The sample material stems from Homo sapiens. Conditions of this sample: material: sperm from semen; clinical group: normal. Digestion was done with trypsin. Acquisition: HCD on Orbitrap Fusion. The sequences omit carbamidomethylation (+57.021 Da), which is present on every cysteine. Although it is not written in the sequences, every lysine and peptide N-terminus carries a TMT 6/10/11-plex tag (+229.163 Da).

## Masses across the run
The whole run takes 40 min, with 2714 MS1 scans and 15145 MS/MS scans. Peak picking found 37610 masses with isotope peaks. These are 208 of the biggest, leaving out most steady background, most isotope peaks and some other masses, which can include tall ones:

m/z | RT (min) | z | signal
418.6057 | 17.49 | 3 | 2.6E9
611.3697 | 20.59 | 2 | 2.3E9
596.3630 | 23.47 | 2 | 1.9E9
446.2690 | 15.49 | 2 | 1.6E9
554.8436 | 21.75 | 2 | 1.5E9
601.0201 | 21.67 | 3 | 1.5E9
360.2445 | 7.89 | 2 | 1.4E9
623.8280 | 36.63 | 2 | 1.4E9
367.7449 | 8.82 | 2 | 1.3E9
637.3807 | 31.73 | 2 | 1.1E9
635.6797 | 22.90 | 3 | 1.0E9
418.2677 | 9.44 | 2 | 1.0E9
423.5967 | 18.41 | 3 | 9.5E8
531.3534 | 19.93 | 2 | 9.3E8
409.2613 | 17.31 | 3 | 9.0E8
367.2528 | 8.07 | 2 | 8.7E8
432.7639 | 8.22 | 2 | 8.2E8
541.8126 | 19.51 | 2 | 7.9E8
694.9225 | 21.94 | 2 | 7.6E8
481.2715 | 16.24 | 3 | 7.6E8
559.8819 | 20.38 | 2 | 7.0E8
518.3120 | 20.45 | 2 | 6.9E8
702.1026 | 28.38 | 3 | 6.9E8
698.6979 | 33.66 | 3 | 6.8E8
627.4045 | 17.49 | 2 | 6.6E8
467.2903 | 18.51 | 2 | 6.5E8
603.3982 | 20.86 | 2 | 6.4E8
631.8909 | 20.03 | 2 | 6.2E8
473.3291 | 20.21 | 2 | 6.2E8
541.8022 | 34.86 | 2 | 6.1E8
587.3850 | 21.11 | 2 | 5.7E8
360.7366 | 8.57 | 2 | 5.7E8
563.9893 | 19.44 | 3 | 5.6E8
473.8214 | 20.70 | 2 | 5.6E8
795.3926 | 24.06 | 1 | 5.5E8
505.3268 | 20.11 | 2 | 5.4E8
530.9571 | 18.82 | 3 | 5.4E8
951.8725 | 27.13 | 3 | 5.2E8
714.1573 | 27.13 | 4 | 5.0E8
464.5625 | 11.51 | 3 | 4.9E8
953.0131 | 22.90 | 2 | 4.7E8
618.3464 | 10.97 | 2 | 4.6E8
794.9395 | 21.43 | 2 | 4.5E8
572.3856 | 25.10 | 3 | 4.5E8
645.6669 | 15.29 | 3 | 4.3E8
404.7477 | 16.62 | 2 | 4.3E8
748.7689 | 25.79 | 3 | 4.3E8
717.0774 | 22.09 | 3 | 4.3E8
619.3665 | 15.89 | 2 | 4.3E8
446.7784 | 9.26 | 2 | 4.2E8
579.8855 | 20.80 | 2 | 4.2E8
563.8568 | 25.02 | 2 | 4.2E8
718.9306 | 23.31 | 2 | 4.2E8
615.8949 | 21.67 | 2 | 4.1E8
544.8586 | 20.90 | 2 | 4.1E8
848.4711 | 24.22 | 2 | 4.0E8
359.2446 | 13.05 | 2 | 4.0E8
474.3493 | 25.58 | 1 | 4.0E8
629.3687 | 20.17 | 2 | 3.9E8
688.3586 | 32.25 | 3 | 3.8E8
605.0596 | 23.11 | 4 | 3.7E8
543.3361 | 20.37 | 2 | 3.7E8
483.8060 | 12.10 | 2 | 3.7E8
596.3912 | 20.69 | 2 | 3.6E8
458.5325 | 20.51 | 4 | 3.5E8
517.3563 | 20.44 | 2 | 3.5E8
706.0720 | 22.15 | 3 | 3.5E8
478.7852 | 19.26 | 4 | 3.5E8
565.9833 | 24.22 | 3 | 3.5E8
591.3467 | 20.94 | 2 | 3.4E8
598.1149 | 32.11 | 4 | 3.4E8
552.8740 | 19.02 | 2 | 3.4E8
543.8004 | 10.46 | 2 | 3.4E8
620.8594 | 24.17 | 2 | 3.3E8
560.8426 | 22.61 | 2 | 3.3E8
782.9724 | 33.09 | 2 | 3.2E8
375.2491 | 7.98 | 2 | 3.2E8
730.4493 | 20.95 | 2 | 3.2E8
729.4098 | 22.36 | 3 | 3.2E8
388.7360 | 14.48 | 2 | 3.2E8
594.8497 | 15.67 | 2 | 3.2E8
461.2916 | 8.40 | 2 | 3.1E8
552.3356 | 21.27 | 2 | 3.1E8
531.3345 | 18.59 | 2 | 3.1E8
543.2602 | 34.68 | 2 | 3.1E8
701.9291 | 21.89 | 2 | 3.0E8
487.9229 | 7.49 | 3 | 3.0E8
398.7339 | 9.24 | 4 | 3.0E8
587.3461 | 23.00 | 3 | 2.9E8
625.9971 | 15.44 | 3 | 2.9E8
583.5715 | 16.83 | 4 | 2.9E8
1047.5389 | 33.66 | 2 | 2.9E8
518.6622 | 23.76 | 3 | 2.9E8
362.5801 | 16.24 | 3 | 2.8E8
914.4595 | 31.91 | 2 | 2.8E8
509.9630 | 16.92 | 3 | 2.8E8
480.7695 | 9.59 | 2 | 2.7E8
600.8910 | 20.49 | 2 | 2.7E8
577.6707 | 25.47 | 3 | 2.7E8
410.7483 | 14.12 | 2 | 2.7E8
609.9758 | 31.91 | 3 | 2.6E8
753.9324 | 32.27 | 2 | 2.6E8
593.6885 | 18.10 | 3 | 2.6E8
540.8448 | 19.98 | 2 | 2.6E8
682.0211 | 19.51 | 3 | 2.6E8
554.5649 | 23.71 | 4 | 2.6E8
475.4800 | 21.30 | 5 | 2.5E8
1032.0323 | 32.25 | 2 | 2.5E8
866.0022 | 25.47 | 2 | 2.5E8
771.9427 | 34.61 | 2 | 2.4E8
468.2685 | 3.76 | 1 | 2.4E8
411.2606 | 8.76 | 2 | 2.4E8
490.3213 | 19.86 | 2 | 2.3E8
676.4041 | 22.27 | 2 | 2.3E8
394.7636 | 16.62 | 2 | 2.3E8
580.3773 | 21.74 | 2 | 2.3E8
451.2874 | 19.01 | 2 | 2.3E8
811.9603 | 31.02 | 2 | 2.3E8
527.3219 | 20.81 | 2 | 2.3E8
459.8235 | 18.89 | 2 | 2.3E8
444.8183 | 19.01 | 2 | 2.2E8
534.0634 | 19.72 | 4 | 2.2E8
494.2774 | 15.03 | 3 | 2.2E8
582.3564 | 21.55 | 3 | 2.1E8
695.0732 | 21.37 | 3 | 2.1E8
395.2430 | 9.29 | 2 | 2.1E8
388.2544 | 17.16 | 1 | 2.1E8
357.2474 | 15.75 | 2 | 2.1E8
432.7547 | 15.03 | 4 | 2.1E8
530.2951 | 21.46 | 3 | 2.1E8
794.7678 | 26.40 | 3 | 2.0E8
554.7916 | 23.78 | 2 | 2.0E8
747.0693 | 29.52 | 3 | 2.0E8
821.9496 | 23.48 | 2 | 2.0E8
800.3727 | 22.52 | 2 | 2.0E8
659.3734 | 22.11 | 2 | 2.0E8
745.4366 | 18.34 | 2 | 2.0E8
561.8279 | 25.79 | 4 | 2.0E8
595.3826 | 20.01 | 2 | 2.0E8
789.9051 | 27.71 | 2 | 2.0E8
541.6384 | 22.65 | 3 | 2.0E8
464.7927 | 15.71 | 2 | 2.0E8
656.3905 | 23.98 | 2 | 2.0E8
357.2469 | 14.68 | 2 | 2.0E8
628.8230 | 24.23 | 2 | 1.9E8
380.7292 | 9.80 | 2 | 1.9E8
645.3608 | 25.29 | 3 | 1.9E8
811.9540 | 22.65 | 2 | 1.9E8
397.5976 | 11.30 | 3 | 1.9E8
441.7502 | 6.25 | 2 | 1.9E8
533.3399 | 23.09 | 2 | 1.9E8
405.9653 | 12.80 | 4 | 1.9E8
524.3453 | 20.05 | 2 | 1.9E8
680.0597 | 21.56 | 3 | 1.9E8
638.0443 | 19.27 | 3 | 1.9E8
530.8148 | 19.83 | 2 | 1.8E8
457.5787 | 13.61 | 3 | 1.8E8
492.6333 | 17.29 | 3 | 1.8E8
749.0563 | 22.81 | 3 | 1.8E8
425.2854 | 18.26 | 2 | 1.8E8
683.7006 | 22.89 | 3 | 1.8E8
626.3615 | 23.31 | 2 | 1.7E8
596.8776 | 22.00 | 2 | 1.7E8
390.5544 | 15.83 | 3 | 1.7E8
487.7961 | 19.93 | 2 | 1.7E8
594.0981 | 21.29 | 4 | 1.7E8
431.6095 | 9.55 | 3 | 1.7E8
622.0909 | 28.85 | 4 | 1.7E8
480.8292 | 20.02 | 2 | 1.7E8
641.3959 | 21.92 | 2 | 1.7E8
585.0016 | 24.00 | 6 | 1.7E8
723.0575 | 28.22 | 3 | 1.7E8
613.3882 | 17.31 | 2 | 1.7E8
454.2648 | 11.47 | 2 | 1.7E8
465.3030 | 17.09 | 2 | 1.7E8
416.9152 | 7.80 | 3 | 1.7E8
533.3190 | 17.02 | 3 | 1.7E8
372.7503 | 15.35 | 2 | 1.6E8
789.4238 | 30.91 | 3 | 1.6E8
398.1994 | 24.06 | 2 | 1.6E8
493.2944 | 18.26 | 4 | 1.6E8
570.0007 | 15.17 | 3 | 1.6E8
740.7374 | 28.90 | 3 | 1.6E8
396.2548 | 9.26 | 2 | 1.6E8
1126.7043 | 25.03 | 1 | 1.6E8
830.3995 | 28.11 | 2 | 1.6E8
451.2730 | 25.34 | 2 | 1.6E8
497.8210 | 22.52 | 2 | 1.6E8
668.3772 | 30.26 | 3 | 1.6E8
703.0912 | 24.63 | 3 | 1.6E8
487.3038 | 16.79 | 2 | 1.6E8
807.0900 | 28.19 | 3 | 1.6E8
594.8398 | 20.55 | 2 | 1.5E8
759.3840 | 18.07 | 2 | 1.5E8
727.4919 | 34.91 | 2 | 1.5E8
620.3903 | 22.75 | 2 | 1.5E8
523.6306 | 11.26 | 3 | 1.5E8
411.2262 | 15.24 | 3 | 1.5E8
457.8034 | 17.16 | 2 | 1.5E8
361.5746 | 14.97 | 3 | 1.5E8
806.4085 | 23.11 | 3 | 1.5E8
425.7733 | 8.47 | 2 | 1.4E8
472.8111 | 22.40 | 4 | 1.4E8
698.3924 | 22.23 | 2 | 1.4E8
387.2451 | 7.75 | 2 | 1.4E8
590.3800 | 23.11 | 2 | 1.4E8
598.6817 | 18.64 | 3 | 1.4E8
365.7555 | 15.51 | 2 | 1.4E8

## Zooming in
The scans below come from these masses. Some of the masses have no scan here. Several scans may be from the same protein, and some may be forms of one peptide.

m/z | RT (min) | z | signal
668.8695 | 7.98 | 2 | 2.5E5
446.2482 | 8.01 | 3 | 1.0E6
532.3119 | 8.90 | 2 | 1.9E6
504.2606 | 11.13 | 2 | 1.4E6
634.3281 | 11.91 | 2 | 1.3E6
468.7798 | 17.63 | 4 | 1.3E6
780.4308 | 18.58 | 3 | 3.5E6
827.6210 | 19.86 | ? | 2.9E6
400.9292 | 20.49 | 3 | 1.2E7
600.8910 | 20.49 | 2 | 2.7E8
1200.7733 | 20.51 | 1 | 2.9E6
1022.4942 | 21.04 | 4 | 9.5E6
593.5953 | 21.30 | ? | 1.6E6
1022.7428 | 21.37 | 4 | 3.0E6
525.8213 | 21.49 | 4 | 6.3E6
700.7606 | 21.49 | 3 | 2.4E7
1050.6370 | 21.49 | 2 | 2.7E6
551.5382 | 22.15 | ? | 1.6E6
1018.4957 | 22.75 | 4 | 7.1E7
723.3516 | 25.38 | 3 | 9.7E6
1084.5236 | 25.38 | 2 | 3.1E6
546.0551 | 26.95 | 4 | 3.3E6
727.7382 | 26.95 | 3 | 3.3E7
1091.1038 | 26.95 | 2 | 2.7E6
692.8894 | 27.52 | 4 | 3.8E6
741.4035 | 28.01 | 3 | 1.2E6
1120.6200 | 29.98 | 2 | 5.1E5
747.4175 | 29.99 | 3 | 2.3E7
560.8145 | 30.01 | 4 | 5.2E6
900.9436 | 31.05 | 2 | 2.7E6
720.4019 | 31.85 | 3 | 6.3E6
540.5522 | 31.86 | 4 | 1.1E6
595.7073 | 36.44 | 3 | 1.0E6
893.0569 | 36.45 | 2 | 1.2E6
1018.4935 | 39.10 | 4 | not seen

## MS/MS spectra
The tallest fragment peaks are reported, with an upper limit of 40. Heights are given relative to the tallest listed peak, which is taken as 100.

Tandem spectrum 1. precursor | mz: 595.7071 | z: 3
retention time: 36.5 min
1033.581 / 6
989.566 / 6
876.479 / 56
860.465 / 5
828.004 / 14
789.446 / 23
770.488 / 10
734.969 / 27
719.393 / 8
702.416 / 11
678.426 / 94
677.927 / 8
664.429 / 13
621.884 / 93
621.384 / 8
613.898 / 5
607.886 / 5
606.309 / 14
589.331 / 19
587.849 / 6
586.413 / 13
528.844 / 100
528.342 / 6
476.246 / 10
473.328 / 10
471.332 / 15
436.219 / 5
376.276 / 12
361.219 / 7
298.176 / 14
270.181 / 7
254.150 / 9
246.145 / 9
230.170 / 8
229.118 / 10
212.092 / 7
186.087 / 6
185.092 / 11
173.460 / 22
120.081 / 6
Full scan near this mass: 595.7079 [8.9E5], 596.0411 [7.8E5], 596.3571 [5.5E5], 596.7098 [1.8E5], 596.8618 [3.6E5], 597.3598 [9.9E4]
ID: KQLLDWLLANL
Estimated confidence: high, 99%
Source protein: A-kinase anchor protein 4 (AKAP4, Q5JQC9)
Fragment ions: 528.844 is b5++; 678.426 is b7++; 621.884 is b6++; 734.969 is b8++; 471.332 is b4++; 770.488 is b9++; 229.118 is y2-NH3; 246.145 is y2; 230.170 is whole tag; 186.087 is internal-AN

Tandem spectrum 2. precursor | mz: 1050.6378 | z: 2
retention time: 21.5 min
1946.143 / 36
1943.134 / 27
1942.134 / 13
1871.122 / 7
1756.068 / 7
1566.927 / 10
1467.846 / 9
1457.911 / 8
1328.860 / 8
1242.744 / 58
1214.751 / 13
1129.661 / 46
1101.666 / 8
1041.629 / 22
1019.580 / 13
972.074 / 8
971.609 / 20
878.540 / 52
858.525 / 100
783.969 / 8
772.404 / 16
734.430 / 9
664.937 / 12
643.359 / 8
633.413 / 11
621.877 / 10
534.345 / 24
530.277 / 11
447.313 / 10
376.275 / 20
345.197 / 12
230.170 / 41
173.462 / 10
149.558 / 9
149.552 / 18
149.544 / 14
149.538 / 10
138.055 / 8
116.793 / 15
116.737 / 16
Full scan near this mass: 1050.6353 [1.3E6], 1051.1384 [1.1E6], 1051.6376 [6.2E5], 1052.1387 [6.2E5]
ID: DGQLEKLPQVSAK
Estimated confidence: high, 99%
Source protein: A-kinase anchor protein 4 (AKAP4, Q5JQC9)
Fragment ions: 858.525 is y6; 1242.744 is b7; 878.540 is y12++; 1129.661 is b6; 230.170 is whole tag; 534.345 is y3; 1041.629 is prec-H2O++; 971.609 is y7; 376.275 is y1; 772.404 is b5; 1214.751 is a7; 664.937 is y8++; 345.197 is b1; 633.413 is y4; 530.277 is b3; 447.313 is y2; 1566.927 is b10; 621.877 is b7++; 1467.846 is b9; 734.430 is b9++; 1328.860 is y8; 1101.666 is a6; 783.969 is b10++; 1457.911 is y9; 643.359 is b4; 1756.068 is y12

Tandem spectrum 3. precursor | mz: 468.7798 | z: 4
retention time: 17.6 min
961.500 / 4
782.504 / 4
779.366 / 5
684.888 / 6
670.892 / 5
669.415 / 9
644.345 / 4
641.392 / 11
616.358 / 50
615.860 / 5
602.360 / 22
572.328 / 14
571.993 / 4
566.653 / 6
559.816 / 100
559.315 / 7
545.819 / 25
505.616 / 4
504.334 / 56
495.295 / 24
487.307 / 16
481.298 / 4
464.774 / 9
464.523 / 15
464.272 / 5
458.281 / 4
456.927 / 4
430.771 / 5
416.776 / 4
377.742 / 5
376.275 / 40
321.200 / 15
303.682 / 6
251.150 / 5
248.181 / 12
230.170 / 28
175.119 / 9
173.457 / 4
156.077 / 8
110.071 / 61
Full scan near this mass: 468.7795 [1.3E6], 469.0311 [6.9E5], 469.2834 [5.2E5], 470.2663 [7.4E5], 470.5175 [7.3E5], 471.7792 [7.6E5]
ID: SKWEELHQK
Estimated confidence: high, 99%
Source protein: Dual 3',5'-cyclic-AMP and -GMP phosphodiesterase 11A (PDE11A, Q9HCR9)
Fragment ions: 559.816 is b5++; 110.071 is imm. H; 504.334 is y2; 616.358 is b6++; 376.275 is y1; 230.170 is whole tag; 495.295 is b4++; 487.307 is y2-NH3; 464.523 is prec-NH3++++; 321.200 is y3++; 641.392 is y3; 464.774 is prec-NH3++++ M+1; 684.888 is b7++; 430.771 is b3++; 251.150 is internal-LH; 377.742 is y4++; 464.272 is prec-H2O++++; 456.927 is b7+++

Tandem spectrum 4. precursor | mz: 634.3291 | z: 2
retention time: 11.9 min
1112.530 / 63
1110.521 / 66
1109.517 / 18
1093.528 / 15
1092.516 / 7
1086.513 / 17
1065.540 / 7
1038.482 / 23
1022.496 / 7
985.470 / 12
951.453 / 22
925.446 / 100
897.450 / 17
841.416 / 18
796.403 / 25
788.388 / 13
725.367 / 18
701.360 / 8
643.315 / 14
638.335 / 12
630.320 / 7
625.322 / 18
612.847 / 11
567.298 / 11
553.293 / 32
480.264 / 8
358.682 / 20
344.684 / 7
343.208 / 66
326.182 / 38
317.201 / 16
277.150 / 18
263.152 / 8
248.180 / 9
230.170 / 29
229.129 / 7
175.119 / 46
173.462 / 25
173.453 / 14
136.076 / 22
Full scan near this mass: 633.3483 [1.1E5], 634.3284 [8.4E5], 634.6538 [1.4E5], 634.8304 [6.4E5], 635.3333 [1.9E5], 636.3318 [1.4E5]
ID: unknown

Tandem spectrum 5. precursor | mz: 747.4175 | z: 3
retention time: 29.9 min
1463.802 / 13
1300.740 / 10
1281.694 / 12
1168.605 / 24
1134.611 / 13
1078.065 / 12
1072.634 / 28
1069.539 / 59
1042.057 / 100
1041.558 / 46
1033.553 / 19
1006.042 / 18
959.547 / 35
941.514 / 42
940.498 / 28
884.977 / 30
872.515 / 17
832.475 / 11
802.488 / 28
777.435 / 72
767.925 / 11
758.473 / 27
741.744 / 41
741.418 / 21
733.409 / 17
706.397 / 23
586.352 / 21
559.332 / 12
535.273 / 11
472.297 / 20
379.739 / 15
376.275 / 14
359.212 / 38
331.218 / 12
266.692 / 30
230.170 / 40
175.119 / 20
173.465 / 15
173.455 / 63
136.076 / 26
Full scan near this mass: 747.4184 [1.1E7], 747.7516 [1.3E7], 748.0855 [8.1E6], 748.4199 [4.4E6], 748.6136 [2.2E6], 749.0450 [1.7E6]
ID: EISFAYEVLSNPEKR
Estimated confidence: high, 99%
Source protein: DnaJ homolog subfamily A member 2 (DNAJA2, O60884)
Fragment ions: 777.435 is b5; 1069.539 is b7; 941.514 is y14++; 741.744 is prec-NH3+++; 230.170 is whole tag; 359.212 is b1; 959.547 is y6; 266.692 is y2++; 884.977 is y13++; 1072.634 is y7; 940.498 is b6; 758.473 is y4; 136.076 is imm. Y; 1168.605 is b8; 706.397 is b4; 741.418 is prec-H2O+++; 586.352 is y8++; 472.297 is b2; 175.119 is y1; 872.515 is y5; 379.739 is y4++; 1463.802 is y10; 559.332 is b3; 1281.694 is b9; 767.925 is y11++; 1300.740 is y9

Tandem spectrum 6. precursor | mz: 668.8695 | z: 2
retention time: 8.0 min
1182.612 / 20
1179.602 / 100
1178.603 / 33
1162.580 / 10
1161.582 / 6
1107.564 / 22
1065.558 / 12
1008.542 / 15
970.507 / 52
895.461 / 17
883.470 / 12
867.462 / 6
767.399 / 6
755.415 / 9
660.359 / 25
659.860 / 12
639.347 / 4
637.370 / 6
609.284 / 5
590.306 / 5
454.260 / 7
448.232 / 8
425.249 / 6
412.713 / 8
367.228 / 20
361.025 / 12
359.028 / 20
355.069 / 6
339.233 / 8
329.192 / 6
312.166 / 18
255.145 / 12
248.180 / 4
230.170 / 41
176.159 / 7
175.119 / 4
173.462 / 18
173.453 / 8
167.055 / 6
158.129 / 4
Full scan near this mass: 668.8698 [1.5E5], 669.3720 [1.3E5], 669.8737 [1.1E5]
ID: HSQGQGALGPR
Estimated confidence: high, 99%
Source protein: Dual 3',5'-cyclic-AMP and -GMP phosphodiesterase 11A (PDE11A, Q9HCR9)
Fragment ions: 970.507 is y10; 230.170 is whole tag; 660.359 is prec-NH3++; 367.228 is b1; 312.166 is y3-NH3; 895.461 is b7; 1008.542 is b8; 883.470 is y9; 255.145 is y2-NH3; 1065.558 is b9; 659.860 is prec-H2O++; 755.415 is y8; 339.233 is a1; 448.232 is b7++; 412.713 is b6++; 454.260 is b2; 867.462 is a7; 767.399 is b5; 329.192 is y3; 425.249 is y4-NH3; 175.119 is y1; 639.347 is b4

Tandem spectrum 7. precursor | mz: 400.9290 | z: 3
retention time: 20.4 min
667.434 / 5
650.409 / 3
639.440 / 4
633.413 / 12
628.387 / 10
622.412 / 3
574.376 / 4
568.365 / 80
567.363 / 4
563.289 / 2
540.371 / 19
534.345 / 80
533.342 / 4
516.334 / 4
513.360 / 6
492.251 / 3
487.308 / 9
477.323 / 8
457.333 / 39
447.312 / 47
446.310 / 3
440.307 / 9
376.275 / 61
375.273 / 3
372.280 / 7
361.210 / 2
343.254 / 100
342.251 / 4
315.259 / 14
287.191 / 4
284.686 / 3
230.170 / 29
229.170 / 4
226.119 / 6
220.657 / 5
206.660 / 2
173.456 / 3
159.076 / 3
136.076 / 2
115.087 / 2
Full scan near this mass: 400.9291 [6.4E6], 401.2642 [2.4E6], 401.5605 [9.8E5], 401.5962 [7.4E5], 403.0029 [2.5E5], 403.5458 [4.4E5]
Relative to scan 2, the neutral mass is about 899.50 Da lighter. Recurring here: scan 2's y1, y2, y3 and y4. Shifted by that mass: that scan's b7 to 343.254 (b1 here), b10 to 667.434 (b4 here).
ID: LPQVSAK
Estimated confidence: high, 99%
Source protein: A-kinase anchor protein 4 (AKAP4, Q5JQC9)
Fragment ions: 343.254 is b1; 534.345 is y3; 568.365 is b3; 376.275 is y1; 447.312 is y2; 230.170 is whole tag; 540.371 is a3; 315.259 is a1; 633.413 is y4; 440.307 is b2; 226.119 is internal-PQ; 667.434 is b4; 639.440 is a4; 516.334 is y3-H2O; 159.076 is internal-SA; 650.409 is b4-NH3

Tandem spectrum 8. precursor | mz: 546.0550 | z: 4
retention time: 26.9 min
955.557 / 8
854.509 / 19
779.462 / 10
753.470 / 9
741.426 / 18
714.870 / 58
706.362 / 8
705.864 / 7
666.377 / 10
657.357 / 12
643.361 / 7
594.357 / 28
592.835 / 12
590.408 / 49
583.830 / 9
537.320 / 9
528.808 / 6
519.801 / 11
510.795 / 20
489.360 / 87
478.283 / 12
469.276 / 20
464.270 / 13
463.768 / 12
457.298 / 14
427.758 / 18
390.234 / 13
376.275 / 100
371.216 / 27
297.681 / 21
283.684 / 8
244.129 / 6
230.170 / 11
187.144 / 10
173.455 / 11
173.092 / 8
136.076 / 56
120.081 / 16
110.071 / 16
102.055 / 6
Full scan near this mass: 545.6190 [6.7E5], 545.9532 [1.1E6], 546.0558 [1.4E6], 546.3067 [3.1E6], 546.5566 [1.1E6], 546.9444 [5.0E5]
ID: NLHFLTTQEDYTLK
Estimated confidence: high, 99%
Source protein: Fibrinogen-like protein 1 (FGL1, Q08830)
Fragment ions: 376.275 is y1; 489.360 is y2; 714.870 is b10++; 136.076 is imm. Y; 590.408 is y3; 594.357 is b3; 371.216 is b4++; 297.681 is b3++; 469.276 is b6-H2O++; 854.509 is b5; 427.758 is b5++; 741.426 is b4; 110.071 is imm. H; 120.081 is imm. F; 457.298 is b2; 478.283 is b6++; 592.835 is b8++; 657.357 is b9++; 230.170 is whole tag; 519.801 is b7-H2O++; 753.470 is y4; 583.830 is b8-H2O++; 955.557 is b6; 706.362 is b10-NH3++; 705.864 is b10-H2O++; 102.055 is imm. E; 528.808 is b7++

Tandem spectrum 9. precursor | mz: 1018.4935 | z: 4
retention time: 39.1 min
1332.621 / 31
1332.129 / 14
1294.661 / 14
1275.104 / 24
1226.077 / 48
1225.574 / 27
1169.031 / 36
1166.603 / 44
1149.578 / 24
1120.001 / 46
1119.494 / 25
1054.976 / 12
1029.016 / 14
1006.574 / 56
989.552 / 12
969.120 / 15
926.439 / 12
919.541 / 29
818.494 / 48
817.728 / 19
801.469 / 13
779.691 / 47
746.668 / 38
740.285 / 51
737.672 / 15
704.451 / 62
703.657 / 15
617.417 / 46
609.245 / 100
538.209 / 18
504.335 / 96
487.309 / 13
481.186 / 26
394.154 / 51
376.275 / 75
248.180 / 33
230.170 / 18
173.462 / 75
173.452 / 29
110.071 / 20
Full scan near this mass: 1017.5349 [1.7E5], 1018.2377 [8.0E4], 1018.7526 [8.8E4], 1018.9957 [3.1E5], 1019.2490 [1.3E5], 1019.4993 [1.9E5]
ID: CIHSGAMPQNYQ[Ammonia-loss]DSLGHEVIVNNQCSTNSLQK
Estimated confidence: very low, 15%
Other contenders: CIHSGAMPQ[Ammonia-loss]NYQDSLGHEVIVNNQCSTNSLQK (very low, 15%); CIHSGAMPQN[Ammonia-loss]YQDSLGHEVIVNNQCSTNSLQK (very low, 10%); something unlisted (low, 60%)
Same sequence; the site is what is uncertain.
Source protein: A-kinase anchor protein 4 (AKAP4, Q5JQC9), if the peptide is right
Fragment ions (top candidate): 504.335 is y2; 376.275 is y1; 704.451 is y4; 1006.574 is y7; 1226.077 is b20++ M+1; 818.494 is y5; 779.691 is b19+++; 1120.001 is b18++ M+1; 617.417 is y3; 1166.603 is y8; 746.668 is b18+++; 1169.031 is b19++; 1332.621 is b22++ M+1; 919.541 is y6; 1225.574 is b20++; 1119.494 is b18++; 1149.578 is y8-NH3; 1275.104 is b21++; 110.071 is imm. H; 230.170 is whole tag; 969.120 is b24+++; 703.657 is b17+++; 1294.661 is y9; 1332.129 is b22++; 487.309 is y2-NH3; 801.469 is y5-NH3; 1054.976 is b17++; 989.552 is y7-NH3; 926.439 is b23+++

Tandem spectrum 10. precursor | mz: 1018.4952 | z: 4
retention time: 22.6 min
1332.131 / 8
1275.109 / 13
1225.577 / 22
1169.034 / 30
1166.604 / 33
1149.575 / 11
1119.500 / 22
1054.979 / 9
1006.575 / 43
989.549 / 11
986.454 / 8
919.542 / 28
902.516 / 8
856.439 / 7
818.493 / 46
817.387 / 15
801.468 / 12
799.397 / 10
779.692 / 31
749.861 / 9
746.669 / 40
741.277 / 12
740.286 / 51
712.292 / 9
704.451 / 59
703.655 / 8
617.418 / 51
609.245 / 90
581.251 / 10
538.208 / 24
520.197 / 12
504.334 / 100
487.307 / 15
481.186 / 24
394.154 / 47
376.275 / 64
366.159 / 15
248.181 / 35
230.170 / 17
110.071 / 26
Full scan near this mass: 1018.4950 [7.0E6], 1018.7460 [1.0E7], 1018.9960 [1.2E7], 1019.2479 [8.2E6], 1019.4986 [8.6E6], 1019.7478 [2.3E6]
ID: CIHSGAMPQNYQ[Ammonia-loss]DSLGHEVIVNNQCSTNSLQK
Estimated confidence: very low, 15%
Other contenders: CIHSGAMPQ[Ammonia-loss]NYQDSLGHEVIVNNQCSTNSLQK (very low, 15%); CIHSGAMPQN[Ammonia-loss]YQDSLGHEVIVNNQCSTNSLQK (very low, 10%); something unlisted (low, 60%)
Same sequence; the site is what is uncertain.
Source protein: A-kinase anchor protein 4 (AKAP4, Q5JQC9), if the peptide is right
Fragment ions (top candidate): 504.334 is y2; 376.275 is y1; 704.451 is y4; 617.418 is y3; 818.493 is y5; 1006.575 is y7; 746.669 is b18+++; 1166.604 is y8; 779.692 is b19+++; 1169.034 is b19++; 919.542 is y6; 110.071 is imm. H; 1119.500 is b18++; 1225.577 is b20++; 230.170 is whole tag; 487.307 is y2-NH3; 817.387 is b20+++; 1275.109 is b21++; 801.468 is y5-NH3; 989.549 is y7-NH3; 1149.575 is y8-NH3; 1054.979 is b17++; 986.454 is b16++; 703.655 is b17+++; 902.516 is y6-NH3; 1332.131 is b22++

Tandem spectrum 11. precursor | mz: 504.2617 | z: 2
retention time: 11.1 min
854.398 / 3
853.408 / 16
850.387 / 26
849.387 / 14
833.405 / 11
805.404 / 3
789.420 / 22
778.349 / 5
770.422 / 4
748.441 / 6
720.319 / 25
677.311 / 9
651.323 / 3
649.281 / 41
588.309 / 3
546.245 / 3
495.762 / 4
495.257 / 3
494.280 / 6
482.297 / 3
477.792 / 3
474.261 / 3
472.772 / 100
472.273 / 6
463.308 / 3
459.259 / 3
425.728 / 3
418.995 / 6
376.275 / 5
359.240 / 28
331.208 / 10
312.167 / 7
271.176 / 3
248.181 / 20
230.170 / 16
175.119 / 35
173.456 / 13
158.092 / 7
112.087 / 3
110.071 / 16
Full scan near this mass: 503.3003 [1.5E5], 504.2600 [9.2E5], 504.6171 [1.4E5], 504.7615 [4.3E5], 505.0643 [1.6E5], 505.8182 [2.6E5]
ID: GCSDALR
Estimated confidence: fairly high, 95%
Source protein: Spermatogenesis-associated protein 2 (SPATA2, Q9UM82)
Fragment ions: 649.281 is b4; 175.119 is y1; 359.240 is y3; 720.319 is b5; 230.170 is whole tag; 833.405 is b6; 158.092 is y1-NH3; 805.404 is a6; 271.176 is y2-NH3; 495.257 is prec-H2O++; 112.087 is imm. R-NH3

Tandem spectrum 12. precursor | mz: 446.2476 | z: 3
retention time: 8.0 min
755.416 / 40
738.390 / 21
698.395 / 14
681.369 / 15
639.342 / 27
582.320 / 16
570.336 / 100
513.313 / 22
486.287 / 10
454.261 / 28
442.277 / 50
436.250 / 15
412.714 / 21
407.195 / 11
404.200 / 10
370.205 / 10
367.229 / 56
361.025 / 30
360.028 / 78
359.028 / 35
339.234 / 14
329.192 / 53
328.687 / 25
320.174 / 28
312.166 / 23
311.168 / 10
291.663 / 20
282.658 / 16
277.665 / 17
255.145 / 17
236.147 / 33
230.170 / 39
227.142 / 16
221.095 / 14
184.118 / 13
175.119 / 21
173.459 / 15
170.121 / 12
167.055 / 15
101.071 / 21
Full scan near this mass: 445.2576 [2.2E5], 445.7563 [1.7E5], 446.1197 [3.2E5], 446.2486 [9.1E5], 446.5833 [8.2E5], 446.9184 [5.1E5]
Same neutral mass as scan 6, at another charge and at about the same time. The peaks in common include that scan's b1, b2, b4, b6++, y1, y3 and y8.
ID: HSQGQGALGPR
Estimated confidence: high, 99%
Source protein: Dual 3',5'-cyclic-AMP and -GMP phosphodiesterase 11A (PDE11A, Q9HCR9)
Fragment ions: 570.336 is y6; 367.229 is b1; 329.192 is y3; 442.277 is y4; 755.416 is y8; 230.170 is whole tag; 454.261 is b2; 320.174 is b4++; 639.342 is b4; 312.166 is y3-NH3; 513.313 is y5; 412.714 is b6++; 738.390 is y8-NH3; 175.119 is y1; 101.071 is imm. Q; 291.663 is b3++; 255.145 is y2-NH3; 582.320 is b3; 282.658 is b3-H2O++; 681.369 is y7-NH3; 436.250 is b2-H2O; 698.395 is y7; 339.234 is a1; 184.118 is b1++; 404.200 is b6-NH3++; 311.168 is b4-H2O++; 370.205 is internal-QGAL

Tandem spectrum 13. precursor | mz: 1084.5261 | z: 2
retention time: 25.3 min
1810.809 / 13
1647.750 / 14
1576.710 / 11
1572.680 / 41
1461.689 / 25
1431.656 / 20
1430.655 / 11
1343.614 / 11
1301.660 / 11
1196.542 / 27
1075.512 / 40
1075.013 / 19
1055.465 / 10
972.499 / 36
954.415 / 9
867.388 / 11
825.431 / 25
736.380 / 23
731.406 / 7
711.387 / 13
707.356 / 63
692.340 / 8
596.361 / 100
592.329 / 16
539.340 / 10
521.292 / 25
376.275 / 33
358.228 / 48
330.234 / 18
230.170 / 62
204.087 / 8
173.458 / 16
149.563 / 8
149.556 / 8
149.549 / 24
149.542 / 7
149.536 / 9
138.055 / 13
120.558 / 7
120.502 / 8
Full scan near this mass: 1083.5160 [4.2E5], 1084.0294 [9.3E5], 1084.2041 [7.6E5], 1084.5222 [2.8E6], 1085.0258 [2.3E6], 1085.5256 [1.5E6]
ID: QYADCSEIFNDGYK
Estimated confidence: high, 99%
Source protein: Fibrinogen-like protein 1 (FGL1, Q08830)
Fragment ions: 596.361 is y3; 707.356 is b4; 230.170 is whole tag; 358.228 is b1; 1572.680 is b11; 1075.512 is prec-H2O++; 972.499 is y6; 376.275 is y1; 1196.542 is b8; 521.292 is b2; 1461.689 is y10; 825.431 is y5; 330.234 is a1; 592.329 is b3; 1647.750 is y12; 1810.809 is y13; 711.387 is y4; 1301.660 is y9; 1576.710 is y11; 867.388 is b5; 1343.614 is b9; 539.340 is y2; 954.415 is b6

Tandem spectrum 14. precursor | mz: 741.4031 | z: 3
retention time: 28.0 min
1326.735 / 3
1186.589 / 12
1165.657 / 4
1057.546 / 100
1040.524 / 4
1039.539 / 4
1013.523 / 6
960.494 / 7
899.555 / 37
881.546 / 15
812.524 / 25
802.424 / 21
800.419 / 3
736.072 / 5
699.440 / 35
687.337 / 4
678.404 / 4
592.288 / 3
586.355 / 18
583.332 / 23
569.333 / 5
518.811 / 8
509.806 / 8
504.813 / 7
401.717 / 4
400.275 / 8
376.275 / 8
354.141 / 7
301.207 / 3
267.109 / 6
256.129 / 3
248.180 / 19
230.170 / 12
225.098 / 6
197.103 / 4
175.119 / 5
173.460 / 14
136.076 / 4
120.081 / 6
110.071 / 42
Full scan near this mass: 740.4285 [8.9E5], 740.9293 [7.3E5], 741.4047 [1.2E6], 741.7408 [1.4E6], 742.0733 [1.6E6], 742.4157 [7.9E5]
ID: AVWLISHEPGTPLCGTVR
Estimated confidence: high, 99%
Source protein: AP-5 complex subunit mu-1 (AP5M1, Q9H0R1)
Fragment ions: 1057.546 is y10; 110.071 is imm. H; 899.555 is b6; 699.440 is b4; 812.524 is b5; 583.332 is b8++; 802.424 is y7; 586.355 is b3; 881.546 is b6-H2O; 230.170 is whole tag; 1186.589 is y11; 518.811 is b7++; 400.275 is b2; 509.806 is b7-H2O++; 354.141 is internal-SHE; 960.494 is y9; 267.109 is internal-HE; 225.098 is internal-SH; 175.119 is y1; 1040.524 is y10-NH3; 1165.657 is b8; 197.103 is internal-SH-CO; 401.717 is y7++; 1039.539 is y10-H2O; 592.288 is y5; 301.207 is b1; 256.129 is internal-PGT

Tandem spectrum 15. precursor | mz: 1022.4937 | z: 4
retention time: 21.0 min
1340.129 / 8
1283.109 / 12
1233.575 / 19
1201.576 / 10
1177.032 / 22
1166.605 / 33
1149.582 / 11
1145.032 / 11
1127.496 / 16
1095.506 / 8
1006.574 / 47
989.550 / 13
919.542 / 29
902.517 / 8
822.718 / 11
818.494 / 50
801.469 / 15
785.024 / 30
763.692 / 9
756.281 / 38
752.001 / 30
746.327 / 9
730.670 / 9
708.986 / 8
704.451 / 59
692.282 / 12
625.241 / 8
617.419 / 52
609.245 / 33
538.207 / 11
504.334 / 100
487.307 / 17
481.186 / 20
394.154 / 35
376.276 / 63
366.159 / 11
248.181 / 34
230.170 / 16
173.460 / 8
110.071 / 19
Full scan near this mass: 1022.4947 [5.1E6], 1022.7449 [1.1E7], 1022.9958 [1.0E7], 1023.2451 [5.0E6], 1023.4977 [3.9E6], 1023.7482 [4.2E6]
ID: CIHSGAM[Oxidation]PQNYQ[Ammonia-loss]DSLGHEVIVNNQCSTNSLQK
Estimated confidence: very low, 15%
Other contenders: CIHSGAM[Oxidation]PQ[Ammonia-loss]NYQDSLGHEVIVNNQCSTNSLQK (very low, 15%); CIHSGAM[Oxidation]PQN[Ammonia-loss]YQDSLGHEVIVNNQCSTNSLQK (very low, 10%); something unlisted (low, 60%)
Same sequence; the site is what is uncertain.
Source protein: A-kinase anchor protein 4 (AKAP4, Q5JQC9), if the peptide is right
Fragment ions (top candidate): 504.334 is y2; 376.276 is y1; 704.451 is y4; 617.419 is y3; 818.494 is y5; 1006.574 is y7; 1166.605 is y8; 785.024 is b19+++; 752.001 is b18+++; 919.542 is y6; 1177.032 is b19++; 1233.575 is b20++; 110.071 is imm. H; 487.307 is y2-NH3; 1127.496 is b18++; 230.170 is whole tag; 801.469 is y5-NH3; 989.550 is y7-NH3; 1283.109 is b21++; 822.718 is b20+++; 1149.582 is y8-NH3; 902.517 is y6-NH3; 708.986 is b17+++; 1340.129 is b22++

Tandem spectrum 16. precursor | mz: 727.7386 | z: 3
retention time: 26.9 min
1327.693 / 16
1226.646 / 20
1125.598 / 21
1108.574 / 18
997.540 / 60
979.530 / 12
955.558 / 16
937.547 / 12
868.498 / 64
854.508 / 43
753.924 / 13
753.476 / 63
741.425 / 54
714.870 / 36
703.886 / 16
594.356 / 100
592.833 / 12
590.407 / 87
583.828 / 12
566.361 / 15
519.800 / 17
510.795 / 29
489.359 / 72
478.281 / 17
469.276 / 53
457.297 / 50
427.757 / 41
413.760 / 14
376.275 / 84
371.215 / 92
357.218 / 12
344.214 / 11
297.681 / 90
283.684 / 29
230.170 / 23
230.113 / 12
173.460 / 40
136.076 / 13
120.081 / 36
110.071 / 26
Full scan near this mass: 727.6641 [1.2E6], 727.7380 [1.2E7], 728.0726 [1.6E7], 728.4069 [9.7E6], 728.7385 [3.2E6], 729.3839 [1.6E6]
The same neutral mass as scan 8, in a different charge state and at about the same time. Recurring here: scan 8's b6, b6++, b8++, b10++, y1, y2, y3 and y4.
ID: NLHFLTTQEDYTLK
Estimated confidence: high, 99%
Source protein: Fibrinogen-like protein 1 (FGL1, Q08830)
Fragment ions: 594.356 is b3; 371.215 is b4++; 297.681 is b3++; 590.407 is y3; 376.275 is y1; 489.359 is y2; 868.498 is y5; 753.476 is y4; 997.540 is y6; 741.425 is b4; 469.276 is b6-H2O++; 457.297 is b2; 854.508 is b5; 427.757 is b5++; 714.870 is b10++; 120.081 is imm. F; 110.071 is imm. H; 230.170 is whole tag; 1125.598 is y7; 1226.646 is y8; 1108.574 is y7-NH3; 519.800 is b7-H2O++; 478.281 is b6++; 1327.693 is y9; 955.558 is b6; 566.361 is a3; 136.076 is imm. Y; 592.833 is b8++; 979.530 is y6-H2O; 583.828 is b8-H2O++; 230.113 is internal-TQ; 937.547 is b6-H2O; 344.214 is b1

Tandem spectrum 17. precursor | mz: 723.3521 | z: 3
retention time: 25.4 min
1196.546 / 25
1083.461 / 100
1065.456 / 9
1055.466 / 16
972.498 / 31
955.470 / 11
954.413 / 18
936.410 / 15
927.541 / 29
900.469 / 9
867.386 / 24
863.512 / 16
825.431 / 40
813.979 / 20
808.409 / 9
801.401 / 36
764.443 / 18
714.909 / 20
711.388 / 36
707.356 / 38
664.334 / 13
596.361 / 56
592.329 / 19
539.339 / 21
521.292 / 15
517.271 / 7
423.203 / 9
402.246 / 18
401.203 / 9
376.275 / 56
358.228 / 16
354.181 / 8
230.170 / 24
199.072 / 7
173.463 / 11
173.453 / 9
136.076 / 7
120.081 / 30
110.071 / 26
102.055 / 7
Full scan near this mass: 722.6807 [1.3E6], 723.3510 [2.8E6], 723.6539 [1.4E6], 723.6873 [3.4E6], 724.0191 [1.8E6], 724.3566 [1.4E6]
Same neutral mass as scan 13, at another charge and at about the same time. The peaks in common include that scan's b6, b8, y1, y2, y3, y4, y5 and y6.
ID: QYADCSEIFNDGYK
Estimated confidence: high, 99%
Source protein: Fibrinogen-like protein 1 (FGL1, Q08830)
Fragment ions: 1083.461 is b7; 376.275 is y1; 596.361 is y3; 825.431 is y5; 707.356 is b4; 711.388 is y4; 972.498 is y6; 120.081 is imm. F; 1196.546 is b8; 230.170 is whole tag; 867.386 is b5; 539.339 is y2; 592.329 is b3; 954.413 is b6; 1055.466 is a7; 358.228 is b1; 521.292 is b2; 936.410 is b6-H2O; 955.470 is y6-NH3; 808.409 is y5-NH3; 1065.456 is b7-H2O; 136.076 is imm. Y; 102.055 is imm. E

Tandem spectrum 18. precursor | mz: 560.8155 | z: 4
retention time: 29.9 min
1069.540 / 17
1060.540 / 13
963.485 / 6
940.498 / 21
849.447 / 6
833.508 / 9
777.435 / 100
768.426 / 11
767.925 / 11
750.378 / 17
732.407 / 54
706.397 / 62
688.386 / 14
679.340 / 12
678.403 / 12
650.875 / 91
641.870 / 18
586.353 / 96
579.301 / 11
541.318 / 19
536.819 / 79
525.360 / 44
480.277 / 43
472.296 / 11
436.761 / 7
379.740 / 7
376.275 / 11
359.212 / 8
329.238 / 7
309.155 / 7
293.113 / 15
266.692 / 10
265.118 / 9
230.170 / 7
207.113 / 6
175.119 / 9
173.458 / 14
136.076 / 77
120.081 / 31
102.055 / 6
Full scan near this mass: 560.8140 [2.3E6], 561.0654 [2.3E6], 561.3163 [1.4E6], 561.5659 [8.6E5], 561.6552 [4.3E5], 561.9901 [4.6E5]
Same neutral mass as scan 5, in a different charge state and at about the same time. The peaks in common include that scan's b5, b6, b7, y1, y2++, y4++, y8++ and y11++.
ID: EISFAYEVLSNPEKR
Estimated confidence: high, 99%
Source protein: DnaJ homolog subfamily A member 2 (DNAJA2, O60884)
Fragment ions: 777.435 is b5; 586.353 is y8++; 650.875 is y9++; 536.819 is y7++; 136.076 is imm. Y; 706.397 is b4; 732.407 is y10++; 480.277 is y6++; 120.081 is imm. F; 940.498 is b6; 541.318 is b3-H2O; 641.870 is y9-H2O++; 1069.540 is b7; 293.113 is internal-YE; 688.386 is b4-H2O; 678.403 is a4; 768.426 is y11++ M+1; 767.925 is y11++; 472.296 is b2; 266.692 is y2++; 175.119 is y1; 265.118 is internal-YE-CO; 359.212 is b1; 379.740 is y4++; 230.170 is whole tag; 436.761 is y5++; 102.055 is imm. E

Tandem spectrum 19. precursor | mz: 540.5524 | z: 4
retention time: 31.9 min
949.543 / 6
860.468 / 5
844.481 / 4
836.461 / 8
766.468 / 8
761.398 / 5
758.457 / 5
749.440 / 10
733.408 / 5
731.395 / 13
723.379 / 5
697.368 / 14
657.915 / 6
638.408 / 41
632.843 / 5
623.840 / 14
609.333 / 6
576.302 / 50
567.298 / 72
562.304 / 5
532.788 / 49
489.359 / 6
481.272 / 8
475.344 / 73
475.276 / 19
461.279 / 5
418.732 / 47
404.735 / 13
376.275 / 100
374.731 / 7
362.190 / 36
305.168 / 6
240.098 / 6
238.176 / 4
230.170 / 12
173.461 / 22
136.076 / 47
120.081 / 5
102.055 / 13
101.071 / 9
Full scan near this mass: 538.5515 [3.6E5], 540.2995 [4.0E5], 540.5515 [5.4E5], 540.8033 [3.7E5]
ID: NHQNLLDSLEQYVK
Estimated confidence: high, 99%
Source protein: Ubiquitin carboxyl-terminal hydrolase 9X (USP9X, Q93008)
Fragment ions: 376.275 is y1; 475.344 is y2; 567.298 is b8-H2O++; 576.302 is b8++; 532.788 is b7++; 418.732 is b5++; 136.076 is imm. Y; 638.408 is y3; 362.190 is b4++; 475.276 is b6++; 623.840 is b9-H2O++; 697.368 is b10++; 102.055 is imm. E; 230.170 is whole tag; 749.440 is y4-NH3; 101.071 is imm. Q; 481.272 is b2; 766.468 is y4; 836.461 is b5; 949.543 is b6; 609.333 is b3; 305.168 is b3++; 632.843 is b9++; 761.398 is b11++; 723.379 is b4; 238.176 is y2++

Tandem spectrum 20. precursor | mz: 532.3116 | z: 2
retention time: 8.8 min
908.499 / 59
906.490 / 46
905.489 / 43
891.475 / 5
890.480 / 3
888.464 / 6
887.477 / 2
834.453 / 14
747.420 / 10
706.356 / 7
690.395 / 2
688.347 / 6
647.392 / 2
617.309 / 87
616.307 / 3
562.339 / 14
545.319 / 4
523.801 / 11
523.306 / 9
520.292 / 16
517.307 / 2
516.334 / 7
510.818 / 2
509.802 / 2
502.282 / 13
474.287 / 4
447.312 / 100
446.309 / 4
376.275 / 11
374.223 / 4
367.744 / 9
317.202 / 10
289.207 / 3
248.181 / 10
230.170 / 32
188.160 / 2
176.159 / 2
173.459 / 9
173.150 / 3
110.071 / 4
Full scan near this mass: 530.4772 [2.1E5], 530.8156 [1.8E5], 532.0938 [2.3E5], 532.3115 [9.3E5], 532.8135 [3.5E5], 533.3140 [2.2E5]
ID: no reliable match

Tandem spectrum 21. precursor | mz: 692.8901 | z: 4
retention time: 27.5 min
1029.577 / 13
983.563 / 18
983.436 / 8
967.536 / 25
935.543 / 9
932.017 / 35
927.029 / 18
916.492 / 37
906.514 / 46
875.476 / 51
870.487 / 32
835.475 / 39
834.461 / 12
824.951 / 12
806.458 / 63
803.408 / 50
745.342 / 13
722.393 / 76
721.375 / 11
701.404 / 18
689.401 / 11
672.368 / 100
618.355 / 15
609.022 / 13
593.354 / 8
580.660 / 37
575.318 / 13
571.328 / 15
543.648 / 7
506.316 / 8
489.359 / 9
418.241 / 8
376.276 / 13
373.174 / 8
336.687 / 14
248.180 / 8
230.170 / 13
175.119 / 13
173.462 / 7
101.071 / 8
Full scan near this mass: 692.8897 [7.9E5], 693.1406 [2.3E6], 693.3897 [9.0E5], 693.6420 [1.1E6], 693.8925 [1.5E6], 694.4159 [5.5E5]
ID: YISELAITTRPHQIIMPSAIER
Estimated confidence: high, 99%
Source protein: Ubiquitin carboxyl-terminal hydrolase 9X (USP9X, Q93008)
Fragment ions: 672.368 is y6; 722.393 is b4; 806.458 is b12++; 875.476 is y15++; 803.408 is y7; 906.514 is b6; 835.475 is b5; 580.660 is b13+++; 916.492 is y8; 932.017 is y16++; 870.487 is b13++; 967.536 is y17++; 983.563 is b15++; 927.029 is b14++; 618.355 is b14+++; 336.687 is y6++; 175.119 is y1; 1029.577 is y9; 230.170 is whole tag; 575.318 is y5; 824.951 is y14++; 689.401 is b10++; 593.354 is b3; 506.316 is b2; 101.071 is imm. Q

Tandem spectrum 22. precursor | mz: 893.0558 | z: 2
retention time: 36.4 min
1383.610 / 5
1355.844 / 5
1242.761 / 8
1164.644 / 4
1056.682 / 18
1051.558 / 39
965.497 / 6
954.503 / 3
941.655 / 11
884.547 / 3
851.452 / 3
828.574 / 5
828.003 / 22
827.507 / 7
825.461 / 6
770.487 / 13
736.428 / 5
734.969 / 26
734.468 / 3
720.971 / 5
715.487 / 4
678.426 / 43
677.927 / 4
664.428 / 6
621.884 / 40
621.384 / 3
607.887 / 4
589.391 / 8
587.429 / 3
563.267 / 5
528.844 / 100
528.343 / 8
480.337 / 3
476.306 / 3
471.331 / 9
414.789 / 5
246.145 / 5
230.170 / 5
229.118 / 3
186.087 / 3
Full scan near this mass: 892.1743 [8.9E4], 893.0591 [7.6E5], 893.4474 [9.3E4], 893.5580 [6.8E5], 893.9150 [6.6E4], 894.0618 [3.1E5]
The same neutral mass as scan 1, at another charge and at about the same time. Recurring here: that scan's b5++, b6++, b7++, b8++, b9++ and y2.
ID: KQLLDWLLANL
Estimated confidence: high, 99%
Source protein: A-kinase anchor protein 4 (AKAP4, Q5JQC9)
Fragment ions: 528.844 is b5++; 678.426 is b7++; 621.884 is b6++; 734.969 is b8++; 1056.682 is b5; 770.487 is b9++; 941.655 is b4; 1242.761 is b6; 827.507 is b10++; 1355.844 is b7; 828.574 is b3; 246.145 is y2; 230.170 is whole tag; 715.487 is b2; 229.118 is y2-NH3; 587.429 is b1; 186.087 is internal-AN; 884.547 is prec-NH3++

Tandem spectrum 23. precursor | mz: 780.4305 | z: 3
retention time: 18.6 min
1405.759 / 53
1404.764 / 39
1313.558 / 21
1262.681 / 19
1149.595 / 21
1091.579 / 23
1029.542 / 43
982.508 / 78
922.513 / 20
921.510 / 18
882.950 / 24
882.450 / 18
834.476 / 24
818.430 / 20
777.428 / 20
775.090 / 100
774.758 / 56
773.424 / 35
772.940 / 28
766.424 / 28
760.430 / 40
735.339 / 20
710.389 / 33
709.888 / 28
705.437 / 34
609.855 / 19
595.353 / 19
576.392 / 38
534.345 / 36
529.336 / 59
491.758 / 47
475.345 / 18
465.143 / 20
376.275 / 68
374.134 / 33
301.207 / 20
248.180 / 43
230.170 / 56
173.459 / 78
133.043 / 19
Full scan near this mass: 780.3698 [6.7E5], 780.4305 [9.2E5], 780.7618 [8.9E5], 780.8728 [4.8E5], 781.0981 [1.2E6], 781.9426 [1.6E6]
ID: KIIEDCSNSEETVK
Estimated confidence: high, 99%
Source protein: Ubiquitin carboxyl-terminal hydrolase 9X (USP9X, Q93008)
Fragment ions: 775.090 is prec-NH3+++ M+1; 982.508 is b13++; 376.275 is y1; 529.336 is b5++; 230.170 is whole tag; 774.758 is prec-NH3+++; 576.392 is y3; 705.437 is y4; 710.389 is b8++ M+1; 709.888 is b8++; 834.476 is y5; 882.950 is b11++ M+1; 922.513 is y6 M+1; 133.043 is imm. C(cam); 921.510 is y6; 882.450 is b11++; 475.345 is y2

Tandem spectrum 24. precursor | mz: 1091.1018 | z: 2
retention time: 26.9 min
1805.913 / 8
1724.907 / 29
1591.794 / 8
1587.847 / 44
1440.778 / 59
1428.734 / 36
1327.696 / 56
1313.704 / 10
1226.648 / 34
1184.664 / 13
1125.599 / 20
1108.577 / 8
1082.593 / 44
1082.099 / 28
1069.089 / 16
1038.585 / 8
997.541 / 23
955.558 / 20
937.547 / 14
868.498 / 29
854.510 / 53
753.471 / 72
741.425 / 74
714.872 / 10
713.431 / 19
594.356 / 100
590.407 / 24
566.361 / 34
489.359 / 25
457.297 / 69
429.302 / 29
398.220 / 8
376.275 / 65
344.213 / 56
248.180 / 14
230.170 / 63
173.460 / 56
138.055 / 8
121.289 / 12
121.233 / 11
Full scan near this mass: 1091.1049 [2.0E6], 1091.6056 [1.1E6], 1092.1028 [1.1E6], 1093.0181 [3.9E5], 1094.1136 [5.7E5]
The same neutral mass as scan 8, in a different charge state and at about the same time. The peaks in common include scan 8's b4, b5, b6, b10++, y1, y2, y3 and y4.
ID: NLHFLTTQEDYTLK
Estimated confidence: high, 99%
Source protein: Fibrinogen-like protein 1 (FGL1, Q08830)
Fragment ions: 594.356 is b3; 741.425 is b4; 753.471 is y4; 457.297 is b2; 376.275 is y1; 230.170 is whole tag; 1440.778 is y10; 1327.696 is y9; 344.213 is b1; 854.510 is b5; 1082.593 is prec-NH3++; 1587.847 is y11; 1428.734 is b10; 566.361 is a3; 1226.648 is y8; 1724.907 is y12; 429.302 is a2; 868.498 is y5; 1082.099 is prec-H2O++; 489.359 is y2; 590.407 is y3; 997.541 is y6; 1125.599 is y7; 955.558 is b6; 713.431 is a4; 937.547 is b6-H2O; 1184.664 is b8; 1313.704 is b9; 714.872 is b10++; 1108.577 is y7-NH3; 398.220 is internal-LHF; 1591.794 is b11; 1038.585 is b7-H2O; 1805.913 is b13

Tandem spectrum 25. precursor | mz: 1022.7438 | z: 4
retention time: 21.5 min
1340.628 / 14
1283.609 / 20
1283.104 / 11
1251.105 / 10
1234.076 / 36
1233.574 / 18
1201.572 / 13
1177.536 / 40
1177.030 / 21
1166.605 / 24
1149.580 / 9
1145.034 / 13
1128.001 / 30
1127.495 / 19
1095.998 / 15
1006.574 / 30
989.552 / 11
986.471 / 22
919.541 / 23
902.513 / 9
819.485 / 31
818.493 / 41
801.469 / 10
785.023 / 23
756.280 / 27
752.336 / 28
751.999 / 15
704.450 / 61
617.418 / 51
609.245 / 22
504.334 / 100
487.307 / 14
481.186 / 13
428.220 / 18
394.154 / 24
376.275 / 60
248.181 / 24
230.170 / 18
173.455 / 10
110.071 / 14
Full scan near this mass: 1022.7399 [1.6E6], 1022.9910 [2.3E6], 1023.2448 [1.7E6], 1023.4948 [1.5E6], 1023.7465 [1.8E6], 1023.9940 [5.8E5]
ID: CIHSGAMPQNYQDSLGHEVIVNNQCSTNSLQK
Estimated confidence: fairly high, 90%
Source protein: A-kinase anchor protein 4 (AKAP4, Q5JQC9)
Fragment ions: 504.334 is y2; 704.450 is y4; 376.275 is y1; 617.418 is y3; 818.493 is y5; 1177.536 is b19++; 1234.076 is b20++; 1006.574 is y7; 1128.001 is b18++; 752.336 is b18+++; 1166.605 is y8; 919.541 is y6; 986.471 is b7; 1283.609 is b21++; 428.220 is b6++; 230.170 is whole tag; 110.071 is imm. H; 1340.628 is b22++; 487.307 is y2-NH3; 989.552 is y7-NH3; 801.469 is y5-NH3; 1149.580 is y8-NH3; 902.513 is y6-NH3

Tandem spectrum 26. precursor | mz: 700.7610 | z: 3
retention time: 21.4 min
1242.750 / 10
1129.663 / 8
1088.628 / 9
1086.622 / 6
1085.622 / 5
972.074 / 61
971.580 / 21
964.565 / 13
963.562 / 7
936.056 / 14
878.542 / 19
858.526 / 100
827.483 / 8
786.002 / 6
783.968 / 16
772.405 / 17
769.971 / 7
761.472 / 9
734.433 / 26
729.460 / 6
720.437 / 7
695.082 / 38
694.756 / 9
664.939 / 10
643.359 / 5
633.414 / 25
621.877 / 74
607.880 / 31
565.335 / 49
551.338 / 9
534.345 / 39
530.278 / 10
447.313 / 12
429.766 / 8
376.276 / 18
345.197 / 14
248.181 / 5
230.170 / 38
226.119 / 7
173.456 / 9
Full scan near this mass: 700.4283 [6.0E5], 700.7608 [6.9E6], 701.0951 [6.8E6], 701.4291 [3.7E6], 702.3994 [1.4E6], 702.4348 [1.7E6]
The same neutral mass as scan 2, at another charge and at about the same time. Shared peaks include scan 2's b10++, y1, y2, y3, y4, y6, y8++ and y12++.
ID: DGQLEKLPQVSAK
Estimated confidence: high, 99%
Source protein: A-kinase anchor protein 4 (AKAP4, Q5JQC9)
Fragment ions: 858.526 is y6; 621.877 is b7++; 565.335 is b6++; 534.345 is y3; 230.170 is whole tag; 695.082 is prec-NH3+++; 734.433 is b9++; 633.414 is y4; 878.542 is y12++; 376.276 is y1; 772.405 is b5; 783.968 is b10++; 345.197 is b1; 447.313 is y2; 530.278 is b3; 664.939 is y8++; 1242.750 is b7; 761.472 is y5; 694.756 is prec-H2O+++; 1129.663 is b6; 827.483 is b11++; 429.766 is y6++; 226.119 is internal-PQ; 786.002 is y10++; 729.460 is y9++; 643.359 is b4

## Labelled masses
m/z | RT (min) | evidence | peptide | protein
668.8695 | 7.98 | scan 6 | HSQGQGALGPR | PDE11A
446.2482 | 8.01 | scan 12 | HSQGQGALGPR | PDE11A
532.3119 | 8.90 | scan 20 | not assigned | -
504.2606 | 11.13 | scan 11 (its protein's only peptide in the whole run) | GCSDALR | SPATA2 (rests on one peptide)
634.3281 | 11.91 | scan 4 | not assigned | -
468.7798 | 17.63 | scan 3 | SKWEELHQK | PDE11A
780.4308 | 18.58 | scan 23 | KIIEDCSNSEETVK | USP9X
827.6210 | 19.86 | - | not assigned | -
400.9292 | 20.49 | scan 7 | LPQVSAK | AKAP4
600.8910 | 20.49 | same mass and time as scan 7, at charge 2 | LPQVSAK | AKAP4
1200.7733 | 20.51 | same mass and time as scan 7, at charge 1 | LPQVSAK | AKAP4
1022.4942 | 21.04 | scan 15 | CIHSGAM[Oxidation]PQNYQ[Ammonia-loss]DSLGHEVIVNNQCSTNSLQK (only a guess) | AKAP4, if the peptide is right
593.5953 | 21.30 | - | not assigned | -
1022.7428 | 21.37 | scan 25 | CIHSGAMPQNYQDSLGHEVIVNNQCSTNSLQK | AKAP4
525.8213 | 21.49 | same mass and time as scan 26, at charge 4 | DGQLEKLPQVSAK | AKAP4
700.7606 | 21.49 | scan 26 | DGQLEKLPQVSAK | AKAP4
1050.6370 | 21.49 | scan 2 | DGQLEKLPQVSAK | AKAP4
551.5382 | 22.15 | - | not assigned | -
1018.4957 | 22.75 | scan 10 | CIHSGAMPQNYQ[Ammonia-loss]DSLGHEVIVNNQCSTNSLQK (only a guess) | AKAP4, if the peptide is right
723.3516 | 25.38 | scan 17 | QYADCSEIFNDGYK | FGL1
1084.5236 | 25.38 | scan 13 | QYADCSEIFNDGYK | FGL1
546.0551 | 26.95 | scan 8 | NLHFLTTQEDYTLK | FGL1
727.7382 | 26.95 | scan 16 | NLHFLTTQEDYTLK | FGL1
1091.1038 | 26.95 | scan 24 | NLHFLTTQEDYTLK | FGL1
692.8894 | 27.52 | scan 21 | YISELAITTRPHQIIMPSAIER | USP9X
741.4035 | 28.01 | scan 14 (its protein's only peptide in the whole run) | AVWLISHEPGTPLCGTVR | AP5M1 (rests on one peptide)
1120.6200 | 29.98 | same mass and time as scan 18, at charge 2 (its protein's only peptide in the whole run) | EISFAYEVLSNPEKR | DNAJA2 (rests on one peptide)
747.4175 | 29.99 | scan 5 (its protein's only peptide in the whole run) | EISFAYEVLSNPEKR | DNAJA2 (rests on one peptide)
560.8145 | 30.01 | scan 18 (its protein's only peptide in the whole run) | EISFAYEVLSNPEKR | DNAJA2 (rests on one peptide)
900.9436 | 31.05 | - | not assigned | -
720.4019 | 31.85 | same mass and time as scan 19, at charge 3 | NHQNLLDSLEQYVK | USP9X
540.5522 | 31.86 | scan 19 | NHQNLLDSLEQYVK | USP9X
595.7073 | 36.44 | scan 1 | KQLLDWLLANL | AKAP4
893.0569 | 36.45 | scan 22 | KQLLDWLLANL | AKAP4
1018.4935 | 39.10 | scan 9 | CIHSGAMPQNYQ[Ammonia-loss]DSLGHEVIVNNQCSTNSLQK (only a guess) | AKAP4, if the peptide is right

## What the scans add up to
- Scans 1, 2, 7, 22, 25 and 26: 4 peptides of A-kinase anchor protein 4 (AKAP4, Q5JQC9). These scans cover residues 741-772, 798-810 and 844-854 of its 854 residues. Scans 9, 10 and 15 may belong here too.
- Scans 3, 6 and 12: 2 peptides of Dual 3',5'-cyclic-AMP and -GMP phosphodiesterase 11A (PDE11A, Q9HCR9). These scans cover residues 42-52 and 903-911 of its 933 residues.
- Scans 8, 13, 16, 17 and 24: 2 peptides of Fibrinogen-like protein 1 (FGL1, Q08830). These scans cover residues 79-92 and 160-173 of its 312 residues.
- Scans 19, 21 and 23: 3 peptides of Ubiquitin carboxyl-terminal hydrolase 9X (USP9X, Q93008). These scans cover residues 1746-1759, 1968-1989 and 2288-2301 of its 2554 residues.